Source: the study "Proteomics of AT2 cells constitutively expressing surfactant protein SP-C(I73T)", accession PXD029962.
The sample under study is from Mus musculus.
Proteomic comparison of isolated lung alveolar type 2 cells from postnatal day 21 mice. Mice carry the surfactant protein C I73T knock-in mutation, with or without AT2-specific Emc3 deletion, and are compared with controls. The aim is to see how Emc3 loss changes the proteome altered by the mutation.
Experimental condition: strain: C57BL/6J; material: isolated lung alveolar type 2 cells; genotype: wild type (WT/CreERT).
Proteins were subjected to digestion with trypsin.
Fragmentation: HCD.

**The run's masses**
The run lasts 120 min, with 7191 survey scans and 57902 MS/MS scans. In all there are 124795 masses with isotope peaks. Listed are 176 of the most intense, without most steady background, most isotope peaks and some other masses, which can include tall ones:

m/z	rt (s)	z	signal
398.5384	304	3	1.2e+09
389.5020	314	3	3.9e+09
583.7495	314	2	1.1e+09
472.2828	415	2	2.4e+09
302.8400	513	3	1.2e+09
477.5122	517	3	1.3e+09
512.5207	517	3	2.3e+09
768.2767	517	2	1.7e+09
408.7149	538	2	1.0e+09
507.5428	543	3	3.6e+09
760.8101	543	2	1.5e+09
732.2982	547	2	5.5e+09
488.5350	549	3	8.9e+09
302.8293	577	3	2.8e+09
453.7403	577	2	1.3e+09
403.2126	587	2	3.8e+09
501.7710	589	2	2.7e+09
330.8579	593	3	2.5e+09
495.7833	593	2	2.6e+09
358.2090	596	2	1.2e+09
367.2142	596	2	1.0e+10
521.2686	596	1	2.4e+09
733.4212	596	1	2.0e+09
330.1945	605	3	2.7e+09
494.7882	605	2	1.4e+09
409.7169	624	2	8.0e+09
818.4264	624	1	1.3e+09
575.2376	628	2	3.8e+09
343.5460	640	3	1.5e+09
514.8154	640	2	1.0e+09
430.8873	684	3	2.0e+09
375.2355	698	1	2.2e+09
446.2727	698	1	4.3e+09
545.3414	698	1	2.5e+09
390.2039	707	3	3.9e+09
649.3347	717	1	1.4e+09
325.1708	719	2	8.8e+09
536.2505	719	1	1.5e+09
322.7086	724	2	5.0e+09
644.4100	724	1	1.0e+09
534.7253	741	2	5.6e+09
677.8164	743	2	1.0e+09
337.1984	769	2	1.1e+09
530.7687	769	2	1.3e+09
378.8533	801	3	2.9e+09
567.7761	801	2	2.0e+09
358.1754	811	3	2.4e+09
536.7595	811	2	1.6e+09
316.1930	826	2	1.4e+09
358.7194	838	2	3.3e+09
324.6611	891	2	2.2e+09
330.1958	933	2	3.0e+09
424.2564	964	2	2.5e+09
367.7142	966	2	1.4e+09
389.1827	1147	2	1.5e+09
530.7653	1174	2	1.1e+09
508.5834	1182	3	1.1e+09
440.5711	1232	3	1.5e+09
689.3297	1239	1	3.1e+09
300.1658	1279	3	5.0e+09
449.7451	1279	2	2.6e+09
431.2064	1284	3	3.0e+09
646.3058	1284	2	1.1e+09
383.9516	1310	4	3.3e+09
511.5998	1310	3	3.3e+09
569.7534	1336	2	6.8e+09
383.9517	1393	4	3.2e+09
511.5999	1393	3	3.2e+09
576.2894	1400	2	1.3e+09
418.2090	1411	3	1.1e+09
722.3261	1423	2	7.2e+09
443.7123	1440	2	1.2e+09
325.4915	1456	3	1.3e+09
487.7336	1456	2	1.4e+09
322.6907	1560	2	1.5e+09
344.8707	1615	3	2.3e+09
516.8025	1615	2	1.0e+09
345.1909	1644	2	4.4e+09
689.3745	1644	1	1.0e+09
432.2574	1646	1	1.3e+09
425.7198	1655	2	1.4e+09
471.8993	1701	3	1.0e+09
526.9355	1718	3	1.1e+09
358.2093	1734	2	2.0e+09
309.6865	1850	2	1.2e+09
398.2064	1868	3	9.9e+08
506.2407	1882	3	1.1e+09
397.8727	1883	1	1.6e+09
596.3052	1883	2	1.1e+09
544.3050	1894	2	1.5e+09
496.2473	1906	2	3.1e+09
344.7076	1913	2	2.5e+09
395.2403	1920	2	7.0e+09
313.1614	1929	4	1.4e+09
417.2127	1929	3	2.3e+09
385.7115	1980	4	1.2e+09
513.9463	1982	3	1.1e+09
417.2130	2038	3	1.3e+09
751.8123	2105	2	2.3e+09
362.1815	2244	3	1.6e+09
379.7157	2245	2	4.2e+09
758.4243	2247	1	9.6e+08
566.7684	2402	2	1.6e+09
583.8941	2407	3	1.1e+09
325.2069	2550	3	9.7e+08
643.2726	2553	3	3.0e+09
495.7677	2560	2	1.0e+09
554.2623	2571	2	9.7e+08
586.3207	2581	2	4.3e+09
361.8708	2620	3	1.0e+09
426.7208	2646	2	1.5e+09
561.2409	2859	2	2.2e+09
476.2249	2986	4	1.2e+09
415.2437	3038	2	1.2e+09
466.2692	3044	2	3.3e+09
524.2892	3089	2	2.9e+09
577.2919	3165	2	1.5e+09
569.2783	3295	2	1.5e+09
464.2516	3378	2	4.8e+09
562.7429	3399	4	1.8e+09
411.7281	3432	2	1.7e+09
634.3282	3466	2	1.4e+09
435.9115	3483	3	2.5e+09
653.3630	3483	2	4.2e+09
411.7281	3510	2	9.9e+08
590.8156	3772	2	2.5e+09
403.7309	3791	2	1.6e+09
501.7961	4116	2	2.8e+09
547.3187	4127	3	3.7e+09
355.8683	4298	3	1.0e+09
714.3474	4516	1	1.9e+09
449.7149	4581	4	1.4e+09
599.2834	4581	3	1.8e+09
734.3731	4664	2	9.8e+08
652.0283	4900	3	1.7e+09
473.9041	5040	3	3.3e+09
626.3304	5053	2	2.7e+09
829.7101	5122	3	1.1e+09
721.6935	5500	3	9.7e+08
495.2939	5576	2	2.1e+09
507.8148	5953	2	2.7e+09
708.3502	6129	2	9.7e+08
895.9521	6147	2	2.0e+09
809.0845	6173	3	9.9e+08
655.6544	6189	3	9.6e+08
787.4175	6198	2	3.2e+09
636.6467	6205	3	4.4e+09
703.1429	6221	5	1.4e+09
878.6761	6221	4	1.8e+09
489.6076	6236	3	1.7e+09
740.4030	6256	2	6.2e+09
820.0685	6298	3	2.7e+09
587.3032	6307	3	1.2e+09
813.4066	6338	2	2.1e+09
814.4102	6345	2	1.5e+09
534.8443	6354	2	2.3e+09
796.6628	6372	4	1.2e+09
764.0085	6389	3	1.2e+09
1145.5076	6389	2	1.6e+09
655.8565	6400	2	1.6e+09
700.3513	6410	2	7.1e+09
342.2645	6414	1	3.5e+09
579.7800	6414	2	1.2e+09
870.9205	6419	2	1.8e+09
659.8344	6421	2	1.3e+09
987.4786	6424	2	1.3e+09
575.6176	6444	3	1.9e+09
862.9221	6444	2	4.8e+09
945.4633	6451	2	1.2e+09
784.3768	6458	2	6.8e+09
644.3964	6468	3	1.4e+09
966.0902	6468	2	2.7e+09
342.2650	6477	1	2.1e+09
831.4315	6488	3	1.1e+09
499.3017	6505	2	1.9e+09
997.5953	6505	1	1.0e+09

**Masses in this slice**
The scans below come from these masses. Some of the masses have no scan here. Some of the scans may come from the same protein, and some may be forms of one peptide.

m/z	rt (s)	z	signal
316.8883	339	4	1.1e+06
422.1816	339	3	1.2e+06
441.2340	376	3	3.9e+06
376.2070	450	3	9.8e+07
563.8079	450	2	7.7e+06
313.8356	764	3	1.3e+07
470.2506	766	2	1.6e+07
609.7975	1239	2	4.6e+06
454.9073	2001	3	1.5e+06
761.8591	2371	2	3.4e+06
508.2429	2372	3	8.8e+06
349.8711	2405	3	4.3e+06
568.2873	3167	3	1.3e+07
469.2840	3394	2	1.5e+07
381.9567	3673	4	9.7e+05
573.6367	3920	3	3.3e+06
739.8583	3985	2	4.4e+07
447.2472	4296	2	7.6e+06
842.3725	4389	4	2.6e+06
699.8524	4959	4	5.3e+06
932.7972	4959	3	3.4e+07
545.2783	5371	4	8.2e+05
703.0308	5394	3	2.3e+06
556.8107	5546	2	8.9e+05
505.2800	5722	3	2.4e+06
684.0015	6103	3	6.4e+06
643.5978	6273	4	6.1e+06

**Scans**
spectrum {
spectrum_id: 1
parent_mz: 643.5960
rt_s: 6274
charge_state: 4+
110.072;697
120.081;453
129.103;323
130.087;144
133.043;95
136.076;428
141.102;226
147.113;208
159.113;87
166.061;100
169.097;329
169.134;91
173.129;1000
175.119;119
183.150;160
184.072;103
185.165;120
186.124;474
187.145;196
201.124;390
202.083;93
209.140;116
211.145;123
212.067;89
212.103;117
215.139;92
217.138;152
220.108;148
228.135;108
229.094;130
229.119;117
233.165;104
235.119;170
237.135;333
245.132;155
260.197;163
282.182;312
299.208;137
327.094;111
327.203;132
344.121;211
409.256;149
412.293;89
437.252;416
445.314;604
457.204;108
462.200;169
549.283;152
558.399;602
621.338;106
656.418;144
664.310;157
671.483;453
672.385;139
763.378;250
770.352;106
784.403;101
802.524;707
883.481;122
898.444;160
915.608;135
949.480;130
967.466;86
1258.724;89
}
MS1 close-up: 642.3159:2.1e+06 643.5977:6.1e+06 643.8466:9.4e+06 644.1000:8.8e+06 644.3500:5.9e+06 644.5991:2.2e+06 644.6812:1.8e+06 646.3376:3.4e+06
Fragment assignments:
- y(1) +K, 147.113
- y(2) +L, 260.197
- y(3) +K(+57.02), 445.314
- y(4) +I, 558.399
- y(5) +L, 671.483
- y(6) +M, 802.524
- y(7) +I, 915.608
- y(10) +NND, 1258.724
- b(2) +SI, 201.124
- b(4) +VH, 437.252
- b(6) +PS, 621.338
- b(7) +Y, 784.403
- b(8) +N, 898.444
- y(1)-H2O, 129.103
- y(1)-NH3, 130.087
- b(3)-H2O, 282.182
- b(9)-H2O, 967.466
- a(2), 173.129
- a(4), 409.256
- int(NS-H2O), 184.072
- int(TL-CO), 187.145
- int(NS), 202.083
- int(VH-CO), 209.140
- int(TL), 215.139
- int(IM-CO), 217.138
- int(LN), 228.135
- int(NN), 229.094
- int(DI), 229.119
- int(HP), 235.119
- int(VH), 237.135
- int(IM), 245.132
- int(IK(+57.02)), 299.208
- int(NND), 344.121
- int(LIK(+57.02)), 412.293
- int(LNND), 457.204
- int(PSYN), 462.200
- H immonium, 110.072
- Y immonium, 136.076
Leading candidate: SIVHPSYNSNTLNNDIMLIK(+57.02)LK 0.75
Source protein: Serine protease 1 (PRSS1, P00760, Bos taurus), a common contaminant, if the peptide is right

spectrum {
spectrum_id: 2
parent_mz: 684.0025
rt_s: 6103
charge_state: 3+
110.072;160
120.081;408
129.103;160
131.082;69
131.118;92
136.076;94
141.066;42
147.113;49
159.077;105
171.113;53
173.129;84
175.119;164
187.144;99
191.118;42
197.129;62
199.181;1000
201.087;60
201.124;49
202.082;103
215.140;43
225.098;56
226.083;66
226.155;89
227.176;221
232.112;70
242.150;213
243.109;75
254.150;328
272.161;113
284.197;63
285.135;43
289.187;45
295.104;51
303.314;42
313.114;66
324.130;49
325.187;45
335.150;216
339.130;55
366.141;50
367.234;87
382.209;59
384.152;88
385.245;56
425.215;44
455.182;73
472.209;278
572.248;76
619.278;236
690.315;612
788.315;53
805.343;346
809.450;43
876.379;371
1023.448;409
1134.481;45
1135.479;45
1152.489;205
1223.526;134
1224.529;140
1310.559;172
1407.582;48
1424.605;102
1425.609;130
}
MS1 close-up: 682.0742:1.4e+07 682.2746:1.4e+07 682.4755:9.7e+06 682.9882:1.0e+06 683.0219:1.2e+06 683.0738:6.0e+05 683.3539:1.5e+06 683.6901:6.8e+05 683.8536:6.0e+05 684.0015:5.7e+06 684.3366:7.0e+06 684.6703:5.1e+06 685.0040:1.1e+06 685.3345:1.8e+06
Fragment assignments:
- y(1) +R, 175.119
- y(2) +C(+57.02), 335.150
- y(3) +H, 472.209
- y(4) +F, 619.278
- y(5) +A, 690.315
- y(6) +D, 805.343
- y(7) +A, 876.379
- y(8) +F, 1023.448
- y(9) +E, 1152.489
- y(10) +A, 1223.526
- y(11) +S, 1310.559
- y(12) +N, 1424.605
- b(2) +II, 227.176
- b(3) +G, 284.197
- b(4) +T, 385.245
- y(3)-NH3, 455.182
- y(6)-NH3, 788.315
- y(9)-H2O, 1134.481
- y(12)-NH3, 1407.582
- b(4)-H2O, 367.234
- b(8)-H2O, 809.450
- a(2), 199.181
- int(GT-CO), 131.082
- int(GT-H2O), 141.066
- int(GT), 159.077
- int(IG), 171.113
- int(TL-CO), 187.144
- int(TL-H2O), 197.129
- int(AE), 201.087
- int(NS), 202.082
- int(TL), 215.140
- int(LQ), 242.150
- int(QN), 243.109
- int(IGT-H2O), 254.150
- int(IGT), 272.161
- int(FH), 285.135
- H immonium, 110.072
- F immonium, 120.081
- y(9)-H2O M+1, 1135.479
- y(10) M+1, 1224.529
- y(12) M+1, 1425.609
Leading candidate: IIGTLQNSAEFADAFHC(+57.02)R 0.99
Source protein: Neprilysin (Mme, Q61391)

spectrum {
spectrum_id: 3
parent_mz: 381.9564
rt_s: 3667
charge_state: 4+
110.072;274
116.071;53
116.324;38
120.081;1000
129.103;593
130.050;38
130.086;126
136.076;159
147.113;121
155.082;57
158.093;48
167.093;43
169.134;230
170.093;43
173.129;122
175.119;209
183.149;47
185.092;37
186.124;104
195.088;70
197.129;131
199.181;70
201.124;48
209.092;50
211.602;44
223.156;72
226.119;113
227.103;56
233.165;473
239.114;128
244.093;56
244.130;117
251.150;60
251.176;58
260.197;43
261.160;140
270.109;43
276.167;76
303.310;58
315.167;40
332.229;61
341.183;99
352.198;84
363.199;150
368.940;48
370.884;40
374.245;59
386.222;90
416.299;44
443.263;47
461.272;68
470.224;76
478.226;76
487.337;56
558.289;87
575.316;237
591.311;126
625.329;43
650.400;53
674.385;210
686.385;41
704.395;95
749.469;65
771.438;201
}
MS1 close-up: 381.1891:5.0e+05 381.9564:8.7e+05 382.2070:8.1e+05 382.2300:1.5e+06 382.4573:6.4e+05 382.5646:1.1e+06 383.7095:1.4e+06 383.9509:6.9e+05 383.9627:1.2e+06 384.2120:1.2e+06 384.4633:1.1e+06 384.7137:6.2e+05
Fragment assignments:
- y(1) +R, 175.119
- y(2) +T, 276.167
- y(3) +S, 363.199
- y(4) +D, 478.226
- y(5) +I, 591.311
- y(6) +L, 704.395
- b(2) +KD, 244.130
- b(3) +P, 341.183
- b(4) +E, 470.224
- b(11)^2, 625.329
- y(1)-NH3, 158.093
- y(6)-H2O, 686.385
- b(2)-H2O, 226.119
- b(2)-NH3, 227.103
- int(ITH), 352.198
- H immonium, 110.072
Leading candidate: KDPEITHLIDSTR 0.99
Source protein: Carboxypeptidase M (Cpm, Q80V42)
Another precursor seems to contribute: FILPVNEGKK, 3+, precursor 382.23. Ions: y(1) 147.113, b(2) 261.160, y(3) 332.229, b(3) 374.245, y(4) 461.272, y(5) 575.316, y(6) 674.385, y(7) 771.438

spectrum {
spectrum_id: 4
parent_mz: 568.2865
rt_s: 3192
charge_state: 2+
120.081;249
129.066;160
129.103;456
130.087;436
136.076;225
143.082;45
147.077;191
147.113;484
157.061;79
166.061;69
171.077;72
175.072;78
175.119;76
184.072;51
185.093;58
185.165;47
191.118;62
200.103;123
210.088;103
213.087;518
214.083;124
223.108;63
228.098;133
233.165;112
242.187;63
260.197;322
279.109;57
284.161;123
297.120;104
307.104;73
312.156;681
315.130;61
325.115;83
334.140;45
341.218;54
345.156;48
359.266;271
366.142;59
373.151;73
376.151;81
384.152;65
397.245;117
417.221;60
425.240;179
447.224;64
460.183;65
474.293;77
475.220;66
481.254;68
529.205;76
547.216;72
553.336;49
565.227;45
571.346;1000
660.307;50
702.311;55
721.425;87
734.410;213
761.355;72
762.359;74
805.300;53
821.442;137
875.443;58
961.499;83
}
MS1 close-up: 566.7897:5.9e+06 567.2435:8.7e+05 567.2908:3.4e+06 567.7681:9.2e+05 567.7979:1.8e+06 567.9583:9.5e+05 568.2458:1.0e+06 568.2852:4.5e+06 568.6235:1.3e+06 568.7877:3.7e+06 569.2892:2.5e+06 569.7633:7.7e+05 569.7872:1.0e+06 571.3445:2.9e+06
Fragment assignments:
- y(1) +K, 147.113
- y(2) +L, 260.197
- y(3) +V, 359.266
- y(4) +D, 474.293
- y(5) +P, 571.346
- y(6) +Y, 734.410
- y(7) +S, 821.442
- y(9) +GT(-18.01), 961.499
- y(9)^2, 481.254
- b(2) +SS, 175.072
- b(4) +GT(-18.01), 315.130
- b(6) +SY, 565.227
- y(1)-H2O, 129.103
- y(1)-NH3, 130.087
- y(2)-H2O, 242.187
- y(5)-H2O, 553.336
- b(2)-H2O, 157.061
- b(3)-H2O, 214.083
- b(4)-H2O, 297.120
- b(5)-H2O, 384.152
- b(6)-H2O, 547.216
- a(2), 147.077
- int(T(-18.01)S-CO), 143.082
- int(T(-18.01)S), 171.077
- int(PD-CO), 185.093
- int(SGT(-18.01)-H2O), 210.088
- int(PD), 213.087
- int(SGT(-18.01)), 228.098
- int(PDV), 312.156
- int(T(-18.01)SY), 334.140
- int(YPD), 376.151
- int(PDVL), 425.240
- int(YPDV), 475.220
- Y immonium, 136.076
Leading candidate: SSGT(-18.01)SYPDVLK 0.90
Source protein: Serine protease 1 (PRSS1, P00760, Bos taurus), a common contaminant

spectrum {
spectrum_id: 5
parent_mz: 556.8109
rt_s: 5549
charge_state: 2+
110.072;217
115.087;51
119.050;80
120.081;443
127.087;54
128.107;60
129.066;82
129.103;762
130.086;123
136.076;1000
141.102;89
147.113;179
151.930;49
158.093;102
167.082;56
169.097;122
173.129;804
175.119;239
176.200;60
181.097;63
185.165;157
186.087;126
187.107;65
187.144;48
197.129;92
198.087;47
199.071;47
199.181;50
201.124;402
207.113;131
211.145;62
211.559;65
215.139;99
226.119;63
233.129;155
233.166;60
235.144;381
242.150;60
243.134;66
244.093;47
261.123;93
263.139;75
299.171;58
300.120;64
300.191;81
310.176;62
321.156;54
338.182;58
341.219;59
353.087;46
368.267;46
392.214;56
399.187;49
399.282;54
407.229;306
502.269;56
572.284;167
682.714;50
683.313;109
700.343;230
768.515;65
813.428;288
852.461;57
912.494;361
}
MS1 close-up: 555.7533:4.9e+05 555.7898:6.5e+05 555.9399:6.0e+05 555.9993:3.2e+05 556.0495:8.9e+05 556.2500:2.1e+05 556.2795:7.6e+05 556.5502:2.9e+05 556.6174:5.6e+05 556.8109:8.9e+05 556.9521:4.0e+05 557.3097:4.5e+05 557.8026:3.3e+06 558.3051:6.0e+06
Fragment assignments:
- y(1) +R, 175.119
- y(2) +Y, 338.182
- y(4) +SF, 572.284
- y(5) +Q, 700.343
- y(6) +L, 813.428
- y(7) +V, 912.494
- b(2) +SI, 201.124
- b(3) +V, 300.191
- y(1)-NH3, 158.093
- y(2)-NH3, 321.156
- y(5)-NH3, 683.313
- a(2), 173.129
- int(LQ), 242.150
- int(VLQ), 341.219
- F immonium, 120.081
- Y immonium, 136.076
Leading candidate: SIVLQSFYR 0.99
Source protein: Protein phosphatase 1L (Ppm1l, Q8BHN0)

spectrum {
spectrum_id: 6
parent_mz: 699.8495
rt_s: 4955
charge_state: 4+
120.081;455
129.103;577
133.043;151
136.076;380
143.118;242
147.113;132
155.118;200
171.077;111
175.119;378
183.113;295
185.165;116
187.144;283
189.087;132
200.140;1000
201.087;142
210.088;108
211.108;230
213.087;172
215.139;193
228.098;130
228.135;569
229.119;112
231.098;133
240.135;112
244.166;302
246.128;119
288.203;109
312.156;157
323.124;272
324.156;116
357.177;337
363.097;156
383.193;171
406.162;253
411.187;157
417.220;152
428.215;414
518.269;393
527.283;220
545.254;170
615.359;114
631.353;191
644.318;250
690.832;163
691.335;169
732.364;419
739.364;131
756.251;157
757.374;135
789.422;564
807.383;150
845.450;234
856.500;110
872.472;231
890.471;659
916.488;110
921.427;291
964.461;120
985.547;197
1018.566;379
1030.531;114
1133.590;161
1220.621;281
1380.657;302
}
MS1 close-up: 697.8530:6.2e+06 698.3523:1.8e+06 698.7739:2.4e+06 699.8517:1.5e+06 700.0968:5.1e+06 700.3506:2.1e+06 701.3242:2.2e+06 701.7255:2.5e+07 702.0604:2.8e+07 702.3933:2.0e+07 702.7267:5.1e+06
Fragment assignments:
- y(1) +R, 175.119
- y(3) +QN, 417.220
- y(4) +T, 518.269
- y(5) +L, 631.353
- y(7) +GT, 789.422
- y(8) +T, 890.471
- y(9) +K, 1018.566
- y(10) +D, 1133.590
- y(11) +S, 1220.621
- y(12) +C(+57.02), 1380.657
- y(12)^2, 690.832
- b(2) +NL, 228.135
- b(3) +E, 357.177
- b(4) +A, 428.215
- b(5) +V, 527.283
- b(7) +ET, 757.374
- b(2)-NH3, 211.108
- b(4)-NH3, 411.187
- b(7)-H2O, 739.364
- a(2), 200.140
- int(ST-H2O), 171.077
- int(TL-CO), 187.144
- int(ST), 189.087
- int(EA), 201.087
- int(ET-H2O), 213.087
- int(TL), 215.139
- int(VE), 229.119
- int(ET), 231.098
- int(C(+57.02)SD), 363.097
- C(cam) immonium, 133.043
- y(12)^2 M+1, 691.335
Leading candidate: NLEAVETLGSTSTIC(+57.02)SDKTGTLTQNR 0.99
Source protein: Sodium/potassium-transporting ATPase subunit alpha-1 (Atp1a1, Q8VDN2) (or a close relative)

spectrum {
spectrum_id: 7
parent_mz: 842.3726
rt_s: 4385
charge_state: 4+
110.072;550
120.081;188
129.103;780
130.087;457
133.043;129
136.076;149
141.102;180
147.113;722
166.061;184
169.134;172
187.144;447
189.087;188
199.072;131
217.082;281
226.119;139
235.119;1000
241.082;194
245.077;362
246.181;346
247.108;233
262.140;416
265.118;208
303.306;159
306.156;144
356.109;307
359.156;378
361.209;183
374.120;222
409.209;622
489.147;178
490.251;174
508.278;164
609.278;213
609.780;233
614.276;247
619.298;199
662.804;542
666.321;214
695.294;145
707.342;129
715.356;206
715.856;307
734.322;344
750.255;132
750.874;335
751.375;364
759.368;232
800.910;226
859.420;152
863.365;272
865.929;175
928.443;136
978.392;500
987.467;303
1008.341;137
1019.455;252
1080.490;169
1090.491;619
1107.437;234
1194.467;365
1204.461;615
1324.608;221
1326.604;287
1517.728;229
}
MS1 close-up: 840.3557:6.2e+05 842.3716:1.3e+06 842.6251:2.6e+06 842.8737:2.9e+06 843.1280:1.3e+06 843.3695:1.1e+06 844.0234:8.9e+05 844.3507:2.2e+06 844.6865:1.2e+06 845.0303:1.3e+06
Fragment assignments:
- y(1) +K, 147.113
- y(2) +V, 246.181
- y(3) +D, 361.209
- y(4) +E, 490.251
- y(5) +E, 619.298
- y(6) +D, 734.322
- y(7) +E, 863.365
- y(8) +D, 978.392
- y(9) +E, 1107.437
- y(10) +S, 1194.467
- b(7), 695.294
- b(11), 1080.490
- b(12)^2 +H, 609.278
- b(14)^2 +LV, 715.356
- b(15)^2 +A, 750.874
- y(1)-H2O, 129.103
- y(1)-NH3, 130.087
- a(1), 133.043
- int(EED-H2O), 356.109
- int(EED), 374.120
- int(EDED), 489.147
- H immonium, 110.072
- b(12)^2 M+1, 609.780
- b(14)^2 M+1, 715.856
- b(15)^2 M+1, 751.375
Leading candidate: C(+57.02)GSGPVHISGQHLVAVEEDAESEDEDEEDVK 0.99
Source protein: Nucleophosmin (Npm1, Q61937)

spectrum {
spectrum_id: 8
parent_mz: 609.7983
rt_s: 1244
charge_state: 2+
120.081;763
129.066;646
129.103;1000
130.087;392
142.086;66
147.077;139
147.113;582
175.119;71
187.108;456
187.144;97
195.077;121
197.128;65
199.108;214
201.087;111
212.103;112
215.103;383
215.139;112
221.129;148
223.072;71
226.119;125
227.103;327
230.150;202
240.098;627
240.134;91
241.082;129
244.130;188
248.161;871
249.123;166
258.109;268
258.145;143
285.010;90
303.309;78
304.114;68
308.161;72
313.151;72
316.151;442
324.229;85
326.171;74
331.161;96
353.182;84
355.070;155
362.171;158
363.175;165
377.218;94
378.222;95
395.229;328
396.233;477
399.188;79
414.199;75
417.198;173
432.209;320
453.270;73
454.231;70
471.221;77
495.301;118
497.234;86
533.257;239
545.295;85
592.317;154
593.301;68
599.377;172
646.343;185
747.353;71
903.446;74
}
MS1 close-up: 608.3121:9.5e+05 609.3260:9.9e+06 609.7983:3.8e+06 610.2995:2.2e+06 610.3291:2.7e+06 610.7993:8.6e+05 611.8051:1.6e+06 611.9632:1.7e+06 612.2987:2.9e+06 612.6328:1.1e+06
Fragment assignments:
- y(3) +PEA, 316.151
- y(4) +T, 417.198
- y(5) +K, 545.295
- y(7) +SD, 747.353
- b(2) +EQ, 258.109
- b(8), 903.446
- y(2)-H2O, 201.087
- y(4)-H2O, 399.188
- b(2)-H2O, 240.098
- b(2)-NH3, 241.082
- b(3)-H2O, 353.182
- b(4)-H2O, 454.231
Leading candidate: EQLTSDKTPEA 0.99
Source protein: Integrin alpha-8 (Itga8, A2ARA8)

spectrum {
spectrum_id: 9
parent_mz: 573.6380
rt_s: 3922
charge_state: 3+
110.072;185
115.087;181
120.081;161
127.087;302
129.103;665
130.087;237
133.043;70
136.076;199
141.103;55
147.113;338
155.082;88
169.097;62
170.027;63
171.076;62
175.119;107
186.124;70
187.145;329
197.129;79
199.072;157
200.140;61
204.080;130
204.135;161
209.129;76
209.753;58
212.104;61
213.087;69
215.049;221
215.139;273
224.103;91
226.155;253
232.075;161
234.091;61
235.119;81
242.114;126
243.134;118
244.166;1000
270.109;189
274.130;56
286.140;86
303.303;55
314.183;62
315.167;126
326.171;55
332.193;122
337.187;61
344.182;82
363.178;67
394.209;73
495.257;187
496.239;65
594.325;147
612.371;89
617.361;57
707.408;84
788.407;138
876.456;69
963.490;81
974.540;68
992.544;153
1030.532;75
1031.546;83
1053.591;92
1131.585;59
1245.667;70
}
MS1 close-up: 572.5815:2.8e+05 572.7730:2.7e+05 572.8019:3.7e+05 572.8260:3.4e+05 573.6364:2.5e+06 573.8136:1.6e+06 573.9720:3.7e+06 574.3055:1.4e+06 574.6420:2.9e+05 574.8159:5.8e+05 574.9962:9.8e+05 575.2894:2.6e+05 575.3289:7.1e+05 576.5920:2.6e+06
Fragment assignments:
- y(1) +K, 147.113
- y(2) +P, 244.166
- y(6), 612.371
- y(9) +PHQ, 974.540
- b(2) +AC(+57.02), 232.075
- y(1)-H2O, 129.103
- y(1)-NH3, 130.087
- y(2)-H2O, 226.155
- a(2), 204.080
- int(TLE-H2O), 326.171
- int(TLE), 344.182
- int(PHQ), 363.178
- H immonium, 110.072
- C(cam) immonium, 133.043
Leading candidate: AC(+57.02)TLELGPHQSPALPK 0.90
Source protein: FERM, ARHGEF and pleckstrin domain-containing protein 1 (Farp1, F8VPU2)

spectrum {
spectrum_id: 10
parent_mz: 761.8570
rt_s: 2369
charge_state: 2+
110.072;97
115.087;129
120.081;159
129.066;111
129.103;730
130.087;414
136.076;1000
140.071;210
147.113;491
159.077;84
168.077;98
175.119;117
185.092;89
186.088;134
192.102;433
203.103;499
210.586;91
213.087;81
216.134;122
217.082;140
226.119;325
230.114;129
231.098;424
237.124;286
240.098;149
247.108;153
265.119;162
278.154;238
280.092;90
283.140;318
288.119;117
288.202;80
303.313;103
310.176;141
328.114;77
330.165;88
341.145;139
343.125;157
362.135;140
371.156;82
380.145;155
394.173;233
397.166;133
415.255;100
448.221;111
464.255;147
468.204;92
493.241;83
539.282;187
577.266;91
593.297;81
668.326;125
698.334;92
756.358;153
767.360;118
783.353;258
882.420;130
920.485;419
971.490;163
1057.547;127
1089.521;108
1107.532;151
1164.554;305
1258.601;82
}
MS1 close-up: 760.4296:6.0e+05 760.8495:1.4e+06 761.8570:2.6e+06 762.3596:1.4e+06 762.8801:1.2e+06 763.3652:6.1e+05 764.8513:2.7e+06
Fragment assignments:
- y(1) +K, 147.113
- y(2) +M, 278.154
- y(4) +SV, 464.255
- y(5) +E, 593.297
- y(6) +Y, 756.358
- y(8) +SK, 971.490
- y(11) +DAT, 1258.601
- b(2) +YT, 265.119
- b(3) +D, 380.145
- b(7), 767.360
- y(1)-H2O, 129.103
- y(1)-NH3, 130.087
- b(2)-H2O, 247.108
- b(3)-H2O, 362.135
- a(2), 237.124
- int(TDA), 288.119
- Y immonium, 136.076
Leading candidate: YTDATSKYESVMK 0.90
Source protein: DnaJ homolog subfamily C member 3 (Dnajc3, Q91YW3)

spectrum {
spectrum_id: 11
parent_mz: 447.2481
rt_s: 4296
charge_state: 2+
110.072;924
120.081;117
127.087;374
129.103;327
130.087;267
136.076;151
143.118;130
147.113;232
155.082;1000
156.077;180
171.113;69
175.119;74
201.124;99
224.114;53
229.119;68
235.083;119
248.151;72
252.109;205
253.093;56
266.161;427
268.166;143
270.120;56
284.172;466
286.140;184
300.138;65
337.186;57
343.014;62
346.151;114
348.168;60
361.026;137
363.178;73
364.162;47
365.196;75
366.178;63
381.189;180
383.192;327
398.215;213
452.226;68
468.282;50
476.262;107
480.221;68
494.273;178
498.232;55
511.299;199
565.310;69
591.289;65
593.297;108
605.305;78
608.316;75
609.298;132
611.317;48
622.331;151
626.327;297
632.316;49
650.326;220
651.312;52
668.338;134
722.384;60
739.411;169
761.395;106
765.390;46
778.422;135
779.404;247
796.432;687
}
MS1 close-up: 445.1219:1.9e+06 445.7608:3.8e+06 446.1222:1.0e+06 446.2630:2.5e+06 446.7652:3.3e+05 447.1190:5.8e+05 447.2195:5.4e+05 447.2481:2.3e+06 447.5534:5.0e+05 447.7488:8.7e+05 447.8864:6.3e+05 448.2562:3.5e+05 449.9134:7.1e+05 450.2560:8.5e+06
Fragment assignments:
- y(1) +K, 147.113
- y(2) +H, 284.172
- y(3) +N, 398.215
- y(4) +L, 511.299
- y(5) +D, 626.327
- y(6) +L, 739.411
- y(7) +G, 796.432
- b(2) +PG, 155.082
- b(3) +L, 268.166
- b(4) +D, 383.192
- y(1)-H2O, 129.103
- y(1)-NH3, 130.087
- y(2)-H2O, 266.161
- y(3)-NH3, 381.189
- y(4)-NH3, 494.273
- y(5)-H2O, 608.316
- y(5)-NH3, 609.298
- y(6)-NH3, 722.384
- y(7)-H2O, 778.422
- y(7)-NH3, 779.404
- b(6)-NH3, 593.297
- a(2), 127.087
- int(GL-CO), 143.118
- int(GL), 171.113
- int(LD-CO), 201.124
- int(NH-CO), 224.114
- int(LD), 229.119
- int(NH), 252.109
- int(GLD), 286.140
- int(LNH), 365.196
- int(DLNH), 480.221
- H immonium, 110.072
Leading candidate: PGLDLNHK 0.99
Source protein: Neprilysin (Mme, Q61391)

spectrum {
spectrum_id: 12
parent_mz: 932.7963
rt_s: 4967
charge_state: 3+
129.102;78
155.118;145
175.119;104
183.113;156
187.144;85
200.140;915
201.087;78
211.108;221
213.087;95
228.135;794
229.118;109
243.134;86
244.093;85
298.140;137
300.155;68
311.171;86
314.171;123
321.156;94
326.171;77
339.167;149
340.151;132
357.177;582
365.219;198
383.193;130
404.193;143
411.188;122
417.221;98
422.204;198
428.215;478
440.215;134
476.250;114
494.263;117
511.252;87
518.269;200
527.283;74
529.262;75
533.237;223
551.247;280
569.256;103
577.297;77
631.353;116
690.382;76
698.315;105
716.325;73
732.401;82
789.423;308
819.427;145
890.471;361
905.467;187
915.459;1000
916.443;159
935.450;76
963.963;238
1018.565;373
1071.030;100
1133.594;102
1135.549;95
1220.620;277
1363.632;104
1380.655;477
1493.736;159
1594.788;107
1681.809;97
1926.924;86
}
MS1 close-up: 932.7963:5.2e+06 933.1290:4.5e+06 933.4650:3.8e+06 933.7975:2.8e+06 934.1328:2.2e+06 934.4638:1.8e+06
Same neutral mass as scan 6, at another charge and at about the same time. Recurring here: that scan's y(4), y(5), y(7), y(8), y(9), y(10), y(11) and y(12).
Fragment assignments:
- y(1) +R, 175.119
- y(3) +QN, 417.221
- y(4) +T, 518.269
- y(5) +L, 631.353
- y(6) +T, 732.401
- y(7) +G, 789.423
- y(8) +T, 890.471
- y(9) +K, 1018.565
- y(10) +D, 1133.594
- y(11) +S, 1220.620
- y(12) +C(+57.02), 1380.655
- y(13) +I, 1493.736
- y(14) +T, 1594.788
- y(15) +S, 1681.809
- y(17)^2 +ST, 935.450
- y(18) +G, 1926.924
- y(18)^2, 963.963
- y(20)^2 +TL, 1071.030
- y(21)^2 +E, 1135.549
- b(2) +NL, 228.135
- b(3) +E, 357.177
- b(4) +A, 428.215
- b(5) +V, 527.283
- y(12)-NH3, 1363.632
- b(2)-NH3, 211.108
- b(3)-H2O, 339.167
- b(3)-NH3, 340.151
- b(4)-NH3, 411.188
- a(2), 200.140
- int(EA), 201.087
- int(VE), 229.118
- int(LE), 243.134
- int(EAV), 300.155
- int(LEA), 314.171
Leading candidate: NLEAVETLGSTSTIC(+57.02)SDKTGTLTQNR 0.99
Source protein: Sodium/potassium-transporting ATPase subunit alpha-1 (Atp1a1, Q8VDN2) (or a close relative)

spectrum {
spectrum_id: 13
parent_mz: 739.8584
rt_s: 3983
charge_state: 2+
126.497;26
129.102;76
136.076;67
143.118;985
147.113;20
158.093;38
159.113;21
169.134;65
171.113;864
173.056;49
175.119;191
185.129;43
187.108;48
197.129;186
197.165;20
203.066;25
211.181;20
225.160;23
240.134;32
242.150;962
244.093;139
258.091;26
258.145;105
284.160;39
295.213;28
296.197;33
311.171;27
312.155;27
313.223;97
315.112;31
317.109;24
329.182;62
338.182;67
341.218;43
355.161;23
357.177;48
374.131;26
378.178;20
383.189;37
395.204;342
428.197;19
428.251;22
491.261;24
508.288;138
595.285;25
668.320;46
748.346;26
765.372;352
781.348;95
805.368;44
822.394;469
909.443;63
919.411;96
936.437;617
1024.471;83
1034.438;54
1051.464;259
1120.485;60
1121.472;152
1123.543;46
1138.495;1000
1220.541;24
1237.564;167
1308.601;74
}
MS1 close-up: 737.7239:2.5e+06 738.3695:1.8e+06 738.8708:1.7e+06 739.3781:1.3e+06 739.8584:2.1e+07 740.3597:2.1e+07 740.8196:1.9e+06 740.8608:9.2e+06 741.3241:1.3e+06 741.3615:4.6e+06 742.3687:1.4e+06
Fragment assignments:
- y(1) +R, 175.119
- y(2) +Y, 338.182
- y(3) +G, 395.204
- y(4) +L, 508.288
- y(5) +C(+57.02), 668.320
- y(6) +P, 765.372
- y(7) +G, 822.394
- y(8) +N, 936.437
- y(9) +D, 1051.464
- y(10) +S, 1138.495
- y(11) +V, 1237.564
- y(12) +A, 1308.601
- b(2) +GL, 171.113
- b(3) +A, 242.150
- b(4) +V, 341.218
- b(5) +S, 428.251
- y(1)-NH3, 158.093
- y(3)-NH3, 378.178
- y(4)-NH3, 491.261
- y(6)-NH3, 748.346
- y(7)-NH3, 805.368
- y(8)-NH3, 919.411
- y(9)-NH3, 1034.438
- y(10)-H2O, 1120.485
- y(10)-NH3, 1121.472
- y(11)-NH3, 1220.541
- a(2), 143.118
- a(4), 313.223
- int(VS-CO), 159.113
- int(LA), 185.129
- int(VS), 187.108
- int(SD), 203.066
- int(AVS-H2O), 240.134
- int(PC(+57.02)), 258.091
- int(AVS), 258.145
- int(GPC(+57.02)), 315.112
- int(SDN), 317.109
- int(SDNG), 374.131
- int(GPC(+57.02)L), 428.197
- Y immonium, 136.076
Leading candidate: GLAVSDNGPC(+57.02)LGYR 0.99
Source protein: Long-chain-fatty-acid--CoA ligase 5 (Acsl5, Q8JZR0)

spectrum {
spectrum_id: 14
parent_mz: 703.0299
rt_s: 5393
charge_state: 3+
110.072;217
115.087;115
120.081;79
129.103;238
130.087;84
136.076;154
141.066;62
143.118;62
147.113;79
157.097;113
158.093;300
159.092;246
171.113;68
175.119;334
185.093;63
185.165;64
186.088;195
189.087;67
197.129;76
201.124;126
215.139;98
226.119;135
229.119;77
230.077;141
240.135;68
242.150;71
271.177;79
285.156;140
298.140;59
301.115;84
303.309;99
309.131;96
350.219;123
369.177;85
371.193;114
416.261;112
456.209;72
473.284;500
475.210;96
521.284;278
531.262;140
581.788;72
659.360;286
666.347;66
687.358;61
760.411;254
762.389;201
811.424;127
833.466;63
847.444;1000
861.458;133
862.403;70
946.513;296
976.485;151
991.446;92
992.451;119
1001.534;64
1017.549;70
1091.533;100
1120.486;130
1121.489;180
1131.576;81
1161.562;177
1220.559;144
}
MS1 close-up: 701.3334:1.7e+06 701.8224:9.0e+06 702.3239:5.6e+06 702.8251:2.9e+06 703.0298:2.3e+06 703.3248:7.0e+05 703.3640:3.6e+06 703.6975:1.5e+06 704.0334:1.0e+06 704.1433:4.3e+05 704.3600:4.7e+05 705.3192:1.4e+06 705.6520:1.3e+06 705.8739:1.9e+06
Fragment assignments:
- y(1) +R, 175.119
- y(4) +GAL, 416.261
- y(5) +G, 473.284
- y(6) +W, 659.360
- y(7) +T, 760.411
- y(8) +S, 847.444
- y(9) +V, 946.513
- y(10) +A, 1017.549
- b(3) +VIH, 350.219
- b(5) +GN, 521.284
- b(8) +PSG, 762.389
- b(9) +V, 861.458
- b(10) +D, 976.485
- b(12) +NA, 1161.562
- y(1)-NH3, 158.093
- y(2)-NH3, 271.177
- b(7)-H2O, 687.358
- a(2), 185.165
- a(9), 833.466
- int(GV-CO), 129.103
- int(AV-CO), 143.118
- int(GV), 157.097
- int(AV), 171.113
- int(PS), 185.093
- int(NA), 186.088
- int(ST), 189.087
- int(DN), 230.077
- int(GAL), 242.150
- int(NAV), 285.156
- int(DNA), 301.115
- int(HGN), 309.131
- int(PSGVD), 456.209
- H immonium, 110.072
- W immonium, 159.092
Leading candidate: VIHGNPSGVDNAVSTWGGALR 0.99
Source protein: Mevalonate kinase (Mvk, Q9R008)

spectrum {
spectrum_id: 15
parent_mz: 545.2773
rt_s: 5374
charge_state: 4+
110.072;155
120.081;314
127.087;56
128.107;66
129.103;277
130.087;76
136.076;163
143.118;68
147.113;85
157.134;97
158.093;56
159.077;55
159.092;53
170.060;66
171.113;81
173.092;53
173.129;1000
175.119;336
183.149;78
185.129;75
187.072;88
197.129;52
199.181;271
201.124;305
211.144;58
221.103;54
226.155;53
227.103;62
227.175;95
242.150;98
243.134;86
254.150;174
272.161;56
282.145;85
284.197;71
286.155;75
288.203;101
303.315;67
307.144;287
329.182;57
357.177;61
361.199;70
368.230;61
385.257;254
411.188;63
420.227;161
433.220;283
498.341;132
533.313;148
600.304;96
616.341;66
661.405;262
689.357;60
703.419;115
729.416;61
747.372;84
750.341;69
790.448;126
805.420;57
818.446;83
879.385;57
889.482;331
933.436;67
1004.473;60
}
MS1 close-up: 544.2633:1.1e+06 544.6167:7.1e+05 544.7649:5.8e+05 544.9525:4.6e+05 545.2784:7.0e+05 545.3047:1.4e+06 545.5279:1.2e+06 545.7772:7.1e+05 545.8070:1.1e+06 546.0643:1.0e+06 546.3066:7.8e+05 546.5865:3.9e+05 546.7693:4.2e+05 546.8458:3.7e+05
Compared with scan 2, the neutral mass is about 128.09 Da heavier. Recurring here: that scan's b(2) and b(3). Shifted by that mass: that scan's y(3) to 600.304 (y(4) here), y(4) to 747.372 (y(5) here), y(6) to 933.436 (y(7) here), y(7) to 1004.473 (y(8) here).
Fragment assignments:
- y(1) +K, 147.113
- y(4) +HC(+57.02)R, 600.304
- y(5) +F, 747.372
- y(7) +DA, 933.436
- y(8) +A, 1004.473
- b(2) +II, 227.175
- b(3) +G, 284.197
- y(1)-H2O, 129.103
- y(1)-NH3, 130.087
- a(2), 199.181
- H immonium, 110.072
- F immonium, 120.081
Leading candidate: IIGTLQNSAEFADAFHC(+57.02)RK 0.90
Source protein: Neprilysin (Mme, Q61391)

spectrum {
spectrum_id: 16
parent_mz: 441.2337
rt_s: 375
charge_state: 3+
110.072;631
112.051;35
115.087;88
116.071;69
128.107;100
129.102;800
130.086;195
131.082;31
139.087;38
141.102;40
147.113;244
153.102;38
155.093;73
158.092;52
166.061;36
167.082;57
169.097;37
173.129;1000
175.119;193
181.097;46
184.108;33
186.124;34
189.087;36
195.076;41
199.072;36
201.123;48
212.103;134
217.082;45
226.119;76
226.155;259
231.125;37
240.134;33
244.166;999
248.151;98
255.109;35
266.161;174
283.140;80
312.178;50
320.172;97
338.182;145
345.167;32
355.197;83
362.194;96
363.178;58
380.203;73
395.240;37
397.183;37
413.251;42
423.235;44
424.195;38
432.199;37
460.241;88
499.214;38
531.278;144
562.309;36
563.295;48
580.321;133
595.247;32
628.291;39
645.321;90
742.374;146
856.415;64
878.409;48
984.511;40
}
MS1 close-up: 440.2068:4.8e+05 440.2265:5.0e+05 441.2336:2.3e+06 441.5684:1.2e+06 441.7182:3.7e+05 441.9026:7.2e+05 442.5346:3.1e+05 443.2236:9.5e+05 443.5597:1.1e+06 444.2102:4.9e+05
Fragment assignments:
- y(1) +K, 147.113
- y(2) +P, 244.166
- y(4) +SE, 460.241
- y(5) +A, 531.278
- y(6) +N, 645.321
- y(7) +P, 742.374
- y(8) +N, 856.415
- y(9) +K, 984.511
- b(2) +SI, 201.123
- b(3) +H, 338.182
- b(5) +KN, 580.321
- y(1)-H2O, 129.102
- y(1)-NH3, 130.086
- y(2)-H2O, 226.155
- y(3)-H2O, 355.197
- y(6)-NH3, 628.291
- y(7)-NH3^2, 363.178
- b(3)-H2O, 320.172
- b(5)-H2O, 562.309
- b(5)-NH3, 563.295
- a(2), 173.129
- int(NP-CO), 184.108
- int(SE-CO), 189.087
- int(SE-H2O), 199.072
- int(NP), 212.103
- int(SE), 217.082
- int(HK), 266.161
- int(PNA), 283.140
- int(HKN), 380.203
- int(NPNA), 397.183
- int(PNASE), 499.214
- H immonium, 110.072
Leading candidate: SIHKNPNASEPK 0.99
Source protein: Sodium/potassium-transporting ATPase subunit alpha-1 (Atp1a1, Q8VDN2)

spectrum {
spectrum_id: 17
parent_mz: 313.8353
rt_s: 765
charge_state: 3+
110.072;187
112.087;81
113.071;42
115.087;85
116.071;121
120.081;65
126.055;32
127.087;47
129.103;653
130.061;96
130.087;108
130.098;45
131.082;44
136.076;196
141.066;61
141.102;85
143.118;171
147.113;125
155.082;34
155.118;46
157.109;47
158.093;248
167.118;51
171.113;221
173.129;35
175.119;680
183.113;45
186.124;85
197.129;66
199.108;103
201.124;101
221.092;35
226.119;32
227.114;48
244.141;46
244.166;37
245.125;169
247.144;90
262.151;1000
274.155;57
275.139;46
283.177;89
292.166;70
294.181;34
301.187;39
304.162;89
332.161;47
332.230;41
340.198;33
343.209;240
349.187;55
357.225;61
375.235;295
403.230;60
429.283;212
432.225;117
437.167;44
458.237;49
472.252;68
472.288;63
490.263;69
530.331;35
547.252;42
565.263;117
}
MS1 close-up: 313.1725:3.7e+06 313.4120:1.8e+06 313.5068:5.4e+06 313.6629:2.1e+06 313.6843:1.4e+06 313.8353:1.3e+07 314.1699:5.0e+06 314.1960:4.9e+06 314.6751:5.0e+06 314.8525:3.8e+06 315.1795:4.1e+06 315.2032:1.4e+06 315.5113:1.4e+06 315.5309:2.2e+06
Fragment assignments:
- y(1) +R, 175.119
- y(2) +S, 262.151
- y(3) +L, 375.235
- y(4) +D, 490.263
- b(2) +KY, 292.166
- b(3) +G, 349.187
- b(5) +TD, 565.263
- y(1)-H2O, 157.109
- y(1)-NH3, 158.093
- y(2)-H2O, 244.141
- y(2)-NH3, 245.125
- y(3)-H2O, 357.225
- y(4)-H2O, 472.252
- b(2)-H2O, 274.155
- b(2)-NH3, 275.139
- b(3)-NH3, 332.161
- b(4)-H2O, 432.225
- b(5)-H2O, 547.252
- int(LS-CO), 173.129
- int(LS-H2O), 183.113
- int(LS), 201.124
- int(YG), 221.092
- int(YGTD), 437.167
- R-NH3 immonium, 112.087
- Y immonium, 136.076
Leading candidate: KYGTDLSR 0.99
Source protein: Sodium/potassium-transporting ATPase subunit alpha-1 (Atp1a1, Q8VDN2)

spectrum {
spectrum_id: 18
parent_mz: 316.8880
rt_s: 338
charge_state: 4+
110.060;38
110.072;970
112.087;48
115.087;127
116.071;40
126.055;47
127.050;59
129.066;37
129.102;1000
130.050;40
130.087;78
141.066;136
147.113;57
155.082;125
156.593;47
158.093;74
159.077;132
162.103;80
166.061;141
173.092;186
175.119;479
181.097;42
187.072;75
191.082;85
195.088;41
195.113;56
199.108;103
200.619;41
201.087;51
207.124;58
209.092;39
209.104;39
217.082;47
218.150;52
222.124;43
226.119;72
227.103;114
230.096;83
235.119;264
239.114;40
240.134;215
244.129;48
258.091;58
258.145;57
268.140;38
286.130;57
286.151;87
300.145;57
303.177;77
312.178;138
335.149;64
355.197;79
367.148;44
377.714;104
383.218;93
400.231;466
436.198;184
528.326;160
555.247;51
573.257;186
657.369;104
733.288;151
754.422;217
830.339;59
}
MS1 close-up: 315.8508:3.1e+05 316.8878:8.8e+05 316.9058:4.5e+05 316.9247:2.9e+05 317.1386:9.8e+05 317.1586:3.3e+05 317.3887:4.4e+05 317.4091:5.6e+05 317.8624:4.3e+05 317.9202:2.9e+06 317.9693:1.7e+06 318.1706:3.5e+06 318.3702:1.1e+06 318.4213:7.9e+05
Fragment assignments:
- y(1) +R, 175.119
- y(2) +C(+57.02), 335.149
- y(3) +T, 436.198
- y(4) +H, 573.257
- y(5) +C(+57.02), 733.288
- y(5)^2, 367.148
- y(6) +P, 830.339
- b(2) +AE, 201.087
- y(1)-NH3, 158.093
- y(4)-H2O, 555.247
- a(2), 173.092
- H immonium, 110.072
- R-NH3 immonium, 112.087
Leading candidate: AEPHPC(+57.02)HTC(+57.02)R 0.99
Source protein: Protein disulfide isomerase Creld1 (Creld1, Q91XD7)

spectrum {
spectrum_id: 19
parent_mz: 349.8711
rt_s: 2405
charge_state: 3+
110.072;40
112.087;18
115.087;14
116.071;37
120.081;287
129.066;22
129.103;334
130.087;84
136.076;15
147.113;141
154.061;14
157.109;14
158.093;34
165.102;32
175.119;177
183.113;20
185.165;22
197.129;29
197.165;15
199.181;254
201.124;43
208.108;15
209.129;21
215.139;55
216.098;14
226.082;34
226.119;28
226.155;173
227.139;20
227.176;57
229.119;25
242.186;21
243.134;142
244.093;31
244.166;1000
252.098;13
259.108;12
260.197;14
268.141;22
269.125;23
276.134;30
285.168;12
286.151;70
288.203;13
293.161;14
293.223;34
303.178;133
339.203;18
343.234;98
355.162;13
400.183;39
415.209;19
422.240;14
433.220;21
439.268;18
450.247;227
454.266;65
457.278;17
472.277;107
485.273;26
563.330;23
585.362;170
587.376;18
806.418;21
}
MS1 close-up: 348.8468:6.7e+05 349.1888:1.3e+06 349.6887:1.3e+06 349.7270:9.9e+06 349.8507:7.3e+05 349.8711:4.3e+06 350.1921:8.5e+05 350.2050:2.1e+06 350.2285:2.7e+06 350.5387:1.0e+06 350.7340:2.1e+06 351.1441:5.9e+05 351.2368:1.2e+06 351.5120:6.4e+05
Fragment assignments:
- y(1) +R, 175.119
- y(2) +Q, 303.178
- y(3) +F, 450.247
- y(4) +L, 563.330
- y(6) +NE, 806.418
- b(2) +LK, 242.186
- b(4) +NE, 485.273
- y(1)-H2O, 157.109
- y(1)-NH3, 158.093
- y(2)-H2O, 285.168
- y(2)-NH3, 286.151
- y(3)-NH3, 433.220
- b(3)-NH3, 339.203
- a(4), 457.278
- R-NH3 immonium, 112.087
- F immonium, 120.081
Leading candidate: LKNELFQR 0.99
Source protein: Hydroxyacyl-coenzyme A dehydrogenase, mitochondrial (Hadh, Q61425)

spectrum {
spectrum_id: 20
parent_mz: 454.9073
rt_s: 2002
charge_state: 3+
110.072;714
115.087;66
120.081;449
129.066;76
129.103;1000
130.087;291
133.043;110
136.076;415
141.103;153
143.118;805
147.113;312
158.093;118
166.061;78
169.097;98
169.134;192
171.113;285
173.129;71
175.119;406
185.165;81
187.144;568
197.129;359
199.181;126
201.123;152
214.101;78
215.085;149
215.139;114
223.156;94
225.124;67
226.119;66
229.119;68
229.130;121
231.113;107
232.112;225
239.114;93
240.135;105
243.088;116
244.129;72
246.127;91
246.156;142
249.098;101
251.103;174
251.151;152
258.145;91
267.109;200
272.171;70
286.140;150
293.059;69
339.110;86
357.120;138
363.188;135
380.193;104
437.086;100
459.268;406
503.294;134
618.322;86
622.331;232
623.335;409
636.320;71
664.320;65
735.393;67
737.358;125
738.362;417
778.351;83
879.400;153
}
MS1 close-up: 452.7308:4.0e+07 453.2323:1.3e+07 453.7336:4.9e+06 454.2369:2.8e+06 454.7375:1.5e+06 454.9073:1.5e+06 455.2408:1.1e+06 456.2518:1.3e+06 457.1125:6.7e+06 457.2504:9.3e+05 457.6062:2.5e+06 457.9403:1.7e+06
Fragment assignments:
- y(1) +R, 175.119
- y(2) +A, 246.156
- y(4) +KE, 503.294
- y(5) +D, 618.322
- y(6) +C(+57.02), 778.351
- y(7) +T, 879.400
- b(2) +TL, 215.139
- y(1)-NH3, 158.093
- y(2)-NH3, 229.130
- y(11)-H2O^2, 622.331
- b(2)-H2O, 197.129
- a(2), 187.144
- C(cam) immonium, 133.043
Leading candidate: TLGVITC(+57.02)DKEAR 0.99
Source protein: Armadillo repeat-containing protein 3 (Armc3, A2AU72)

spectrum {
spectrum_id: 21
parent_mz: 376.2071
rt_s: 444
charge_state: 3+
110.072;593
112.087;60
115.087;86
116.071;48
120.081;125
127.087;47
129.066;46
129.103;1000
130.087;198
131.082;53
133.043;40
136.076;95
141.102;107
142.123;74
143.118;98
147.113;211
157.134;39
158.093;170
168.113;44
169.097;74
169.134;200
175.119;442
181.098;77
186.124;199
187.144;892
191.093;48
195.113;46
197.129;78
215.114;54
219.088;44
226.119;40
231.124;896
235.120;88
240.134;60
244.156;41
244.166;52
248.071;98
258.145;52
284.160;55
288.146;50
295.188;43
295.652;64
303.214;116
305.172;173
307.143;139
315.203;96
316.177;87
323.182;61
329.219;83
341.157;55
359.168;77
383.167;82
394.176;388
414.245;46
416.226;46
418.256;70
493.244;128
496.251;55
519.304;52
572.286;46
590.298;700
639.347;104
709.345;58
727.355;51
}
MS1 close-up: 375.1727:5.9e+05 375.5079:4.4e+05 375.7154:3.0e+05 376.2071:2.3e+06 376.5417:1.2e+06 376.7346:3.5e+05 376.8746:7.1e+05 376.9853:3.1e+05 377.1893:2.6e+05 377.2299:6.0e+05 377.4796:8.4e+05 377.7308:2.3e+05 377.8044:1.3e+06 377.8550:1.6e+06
Fragment assignments:
- y(1) +K, 147.113
- y(2) +C(+57.02), 307.143
- y(3) +S, 394.176
- y(4) +V, 493.244
- y(5) +P, 590.298
- y(5)^2, 295.652
- y(6) +H, 727.355
- y(1)-H2O, 129.103
- y(1)-NH3, 130.087
- y(5)-H2O, 572.286
- y(6)-H2O, 709.345
- b(2)-H2O, 197.129
- b(5)-H2O, 519.304
- a(2), 187.144
- a(3), 244.166
- int(PVS), 284.160
- int(GKH), 323.182
- H immonium, 110.072
- C(cam) immonium, 133.043
Leading candidate: TLGKHPVSC(+57.02)K 0.99
Source protein: Hydroxyacyl-coenzyme A dehydrogenase, mitochondrial (Hadh, Q61425)

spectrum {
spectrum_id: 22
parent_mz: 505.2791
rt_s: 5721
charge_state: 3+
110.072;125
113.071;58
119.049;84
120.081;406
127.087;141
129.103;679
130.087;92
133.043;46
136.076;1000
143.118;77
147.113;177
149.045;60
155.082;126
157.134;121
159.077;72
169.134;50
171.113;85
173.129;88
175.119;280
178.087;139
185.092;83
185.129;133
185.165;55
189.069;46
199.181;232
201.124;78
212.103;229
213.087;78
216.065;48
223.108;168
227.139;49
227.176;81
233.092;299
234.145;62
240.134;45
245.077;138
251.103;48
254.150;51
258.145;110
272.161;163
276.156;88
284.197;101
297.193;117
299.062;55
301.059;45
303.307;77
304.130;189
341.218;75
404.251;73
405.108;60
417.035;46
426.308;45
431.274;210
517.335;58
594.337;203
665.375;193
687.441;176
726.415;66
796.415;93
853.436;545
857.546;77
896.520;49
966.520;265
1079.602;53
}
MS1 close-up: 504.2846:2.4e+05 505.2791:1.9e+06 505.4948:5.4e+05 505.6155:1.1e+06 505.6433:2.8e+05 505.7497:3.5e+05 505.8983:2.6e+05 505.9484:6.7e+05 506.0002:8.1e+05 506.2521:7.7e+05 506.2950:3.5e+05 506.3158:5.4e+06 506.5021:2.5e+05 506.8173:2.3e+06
Fragment assignments:
- y(1) +R, 175.119
- y(4) +GAK, 431.274
- y(5) +Y, 594.337
- y(6) +A, 665.375
- y(7) +M, 796.415
- y(8) +G, 853.436
- y(9) +I, 966.520
- y(10) +I, 1079.602
- b(2) +YS, 251.103
- b(2)-H2O, 233.092
- b(3)-H2O, 304.130
- a(2), 223.108
- int(SAL-H2O), 254.150
- int(SAL), 272.161
- int(IIG), 284.197
- Y immonium, 136.076
Leading candidate: YSALIIGMAYGAKR 0.99
Source protein: ATP synthase F(0) complex subunit e, mitochondrial (Atp5me, Q06185)

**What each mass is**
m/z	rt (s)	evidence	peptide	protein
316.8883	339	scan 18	AEPHPC(+57.02)HTC(+57.02)R	Creld1
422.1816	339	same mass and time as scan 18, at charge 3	AEPHPC(+57.02)HTC(+57.02)R	Creld1
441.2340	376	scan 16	SIHKNPNASEPK	Atp1a1
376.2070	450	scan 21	TLGKHPVSC(+57.02)K	Hadh
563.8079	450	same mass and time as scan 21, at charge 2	TLGKHPVSC(+57.02)K	Hadh
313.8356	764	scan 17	KYGTDLSR	Atp1a1
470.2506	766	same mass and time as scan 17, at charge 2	KYGTDLSR	Atp1a1
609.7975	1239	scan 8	EQLTSDKTPEA	Itga8
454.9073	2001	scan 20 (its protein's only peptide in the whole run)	TLGVITC(+57.02)DKEAR	Armc3 (rests on one peptide)
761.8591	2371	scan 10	YTDATSKYESVMK	Dnajc3
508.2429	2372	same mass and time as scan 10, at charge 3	YTDATSKYESVMK	Dnajc3
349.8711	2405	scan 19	LKNELFQR	Hadh
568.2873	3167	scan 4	SSGT(-18.01)SYPDVLK	PRSS1 of Bos taurus, a contaminant
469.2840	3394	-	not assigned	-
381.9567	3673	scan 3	KDPEITHLIDSTR	Cpm
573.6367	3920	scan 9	AC(+57.02)TLELGPHQSPALPK	Farp1
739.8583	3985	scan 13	GLAVSDNGPC(+57.02)LGYR	Acsl5
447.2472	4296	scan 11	PGLDLNHK	Mme
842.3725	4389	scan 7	C(+57.02)GSGPVHISGQHLVAVEEDAESEDEDEEDVK	Npm1
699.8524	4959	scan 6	NLEAVETLGSTSTIC(+57.02)SDKTGTLTQNR	Atp1a1 (or a close relative)
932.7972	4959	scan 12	NLEAVETLGSTSTIC(+57.02)SDKTGTLTQNR	Atp1a1 (or a close relative)
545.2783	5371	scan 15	IIGTLQNSAEFADAFHC(+57.02)RK	Mme
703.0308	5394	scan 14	VIHGNPSGVDNAVSTWGGALR	Mvk
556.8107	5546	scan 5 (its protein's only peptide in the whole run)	SIVLQSFYR	Ppm1l (rests on one peptide)
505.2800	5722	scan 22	YSALIIGMAYGAKR	Atp5me
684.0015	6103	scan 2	IIGTLQNSAEFADAFHC(+57.02)R	Mme
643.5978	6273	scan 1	SIVHPSYNSNTLNNDIMLIK(+57.02)LK (uncertain)	PRSS1 of Bos taurus, a contaminant, if the peptide is right

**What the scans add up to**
- Scans 2, 11 and 15: 3 peptides of Neprilysin (Mme, Q61391). These scans cover residues 676-683 and 719-737 of its 750 residues.
- Scans 6, 12, 16 and 17: 3 peptides of Sodium/potassium-transporting ATPase subunit alpha-1 (Atp1a1, Q8VDN2). These scans cover residues 54-61, 360-385 and 491-502 of its 1023 residues. 1 of the peptides could also come from a close relative.
- Scans 19 and 21: 2 peptides of Hydroxyacyl-coenzyme A dehydrogenase, mitochondrial (Hadh, Q61425). These scans cover residues 126-133 and 203-212 of its 314 residues.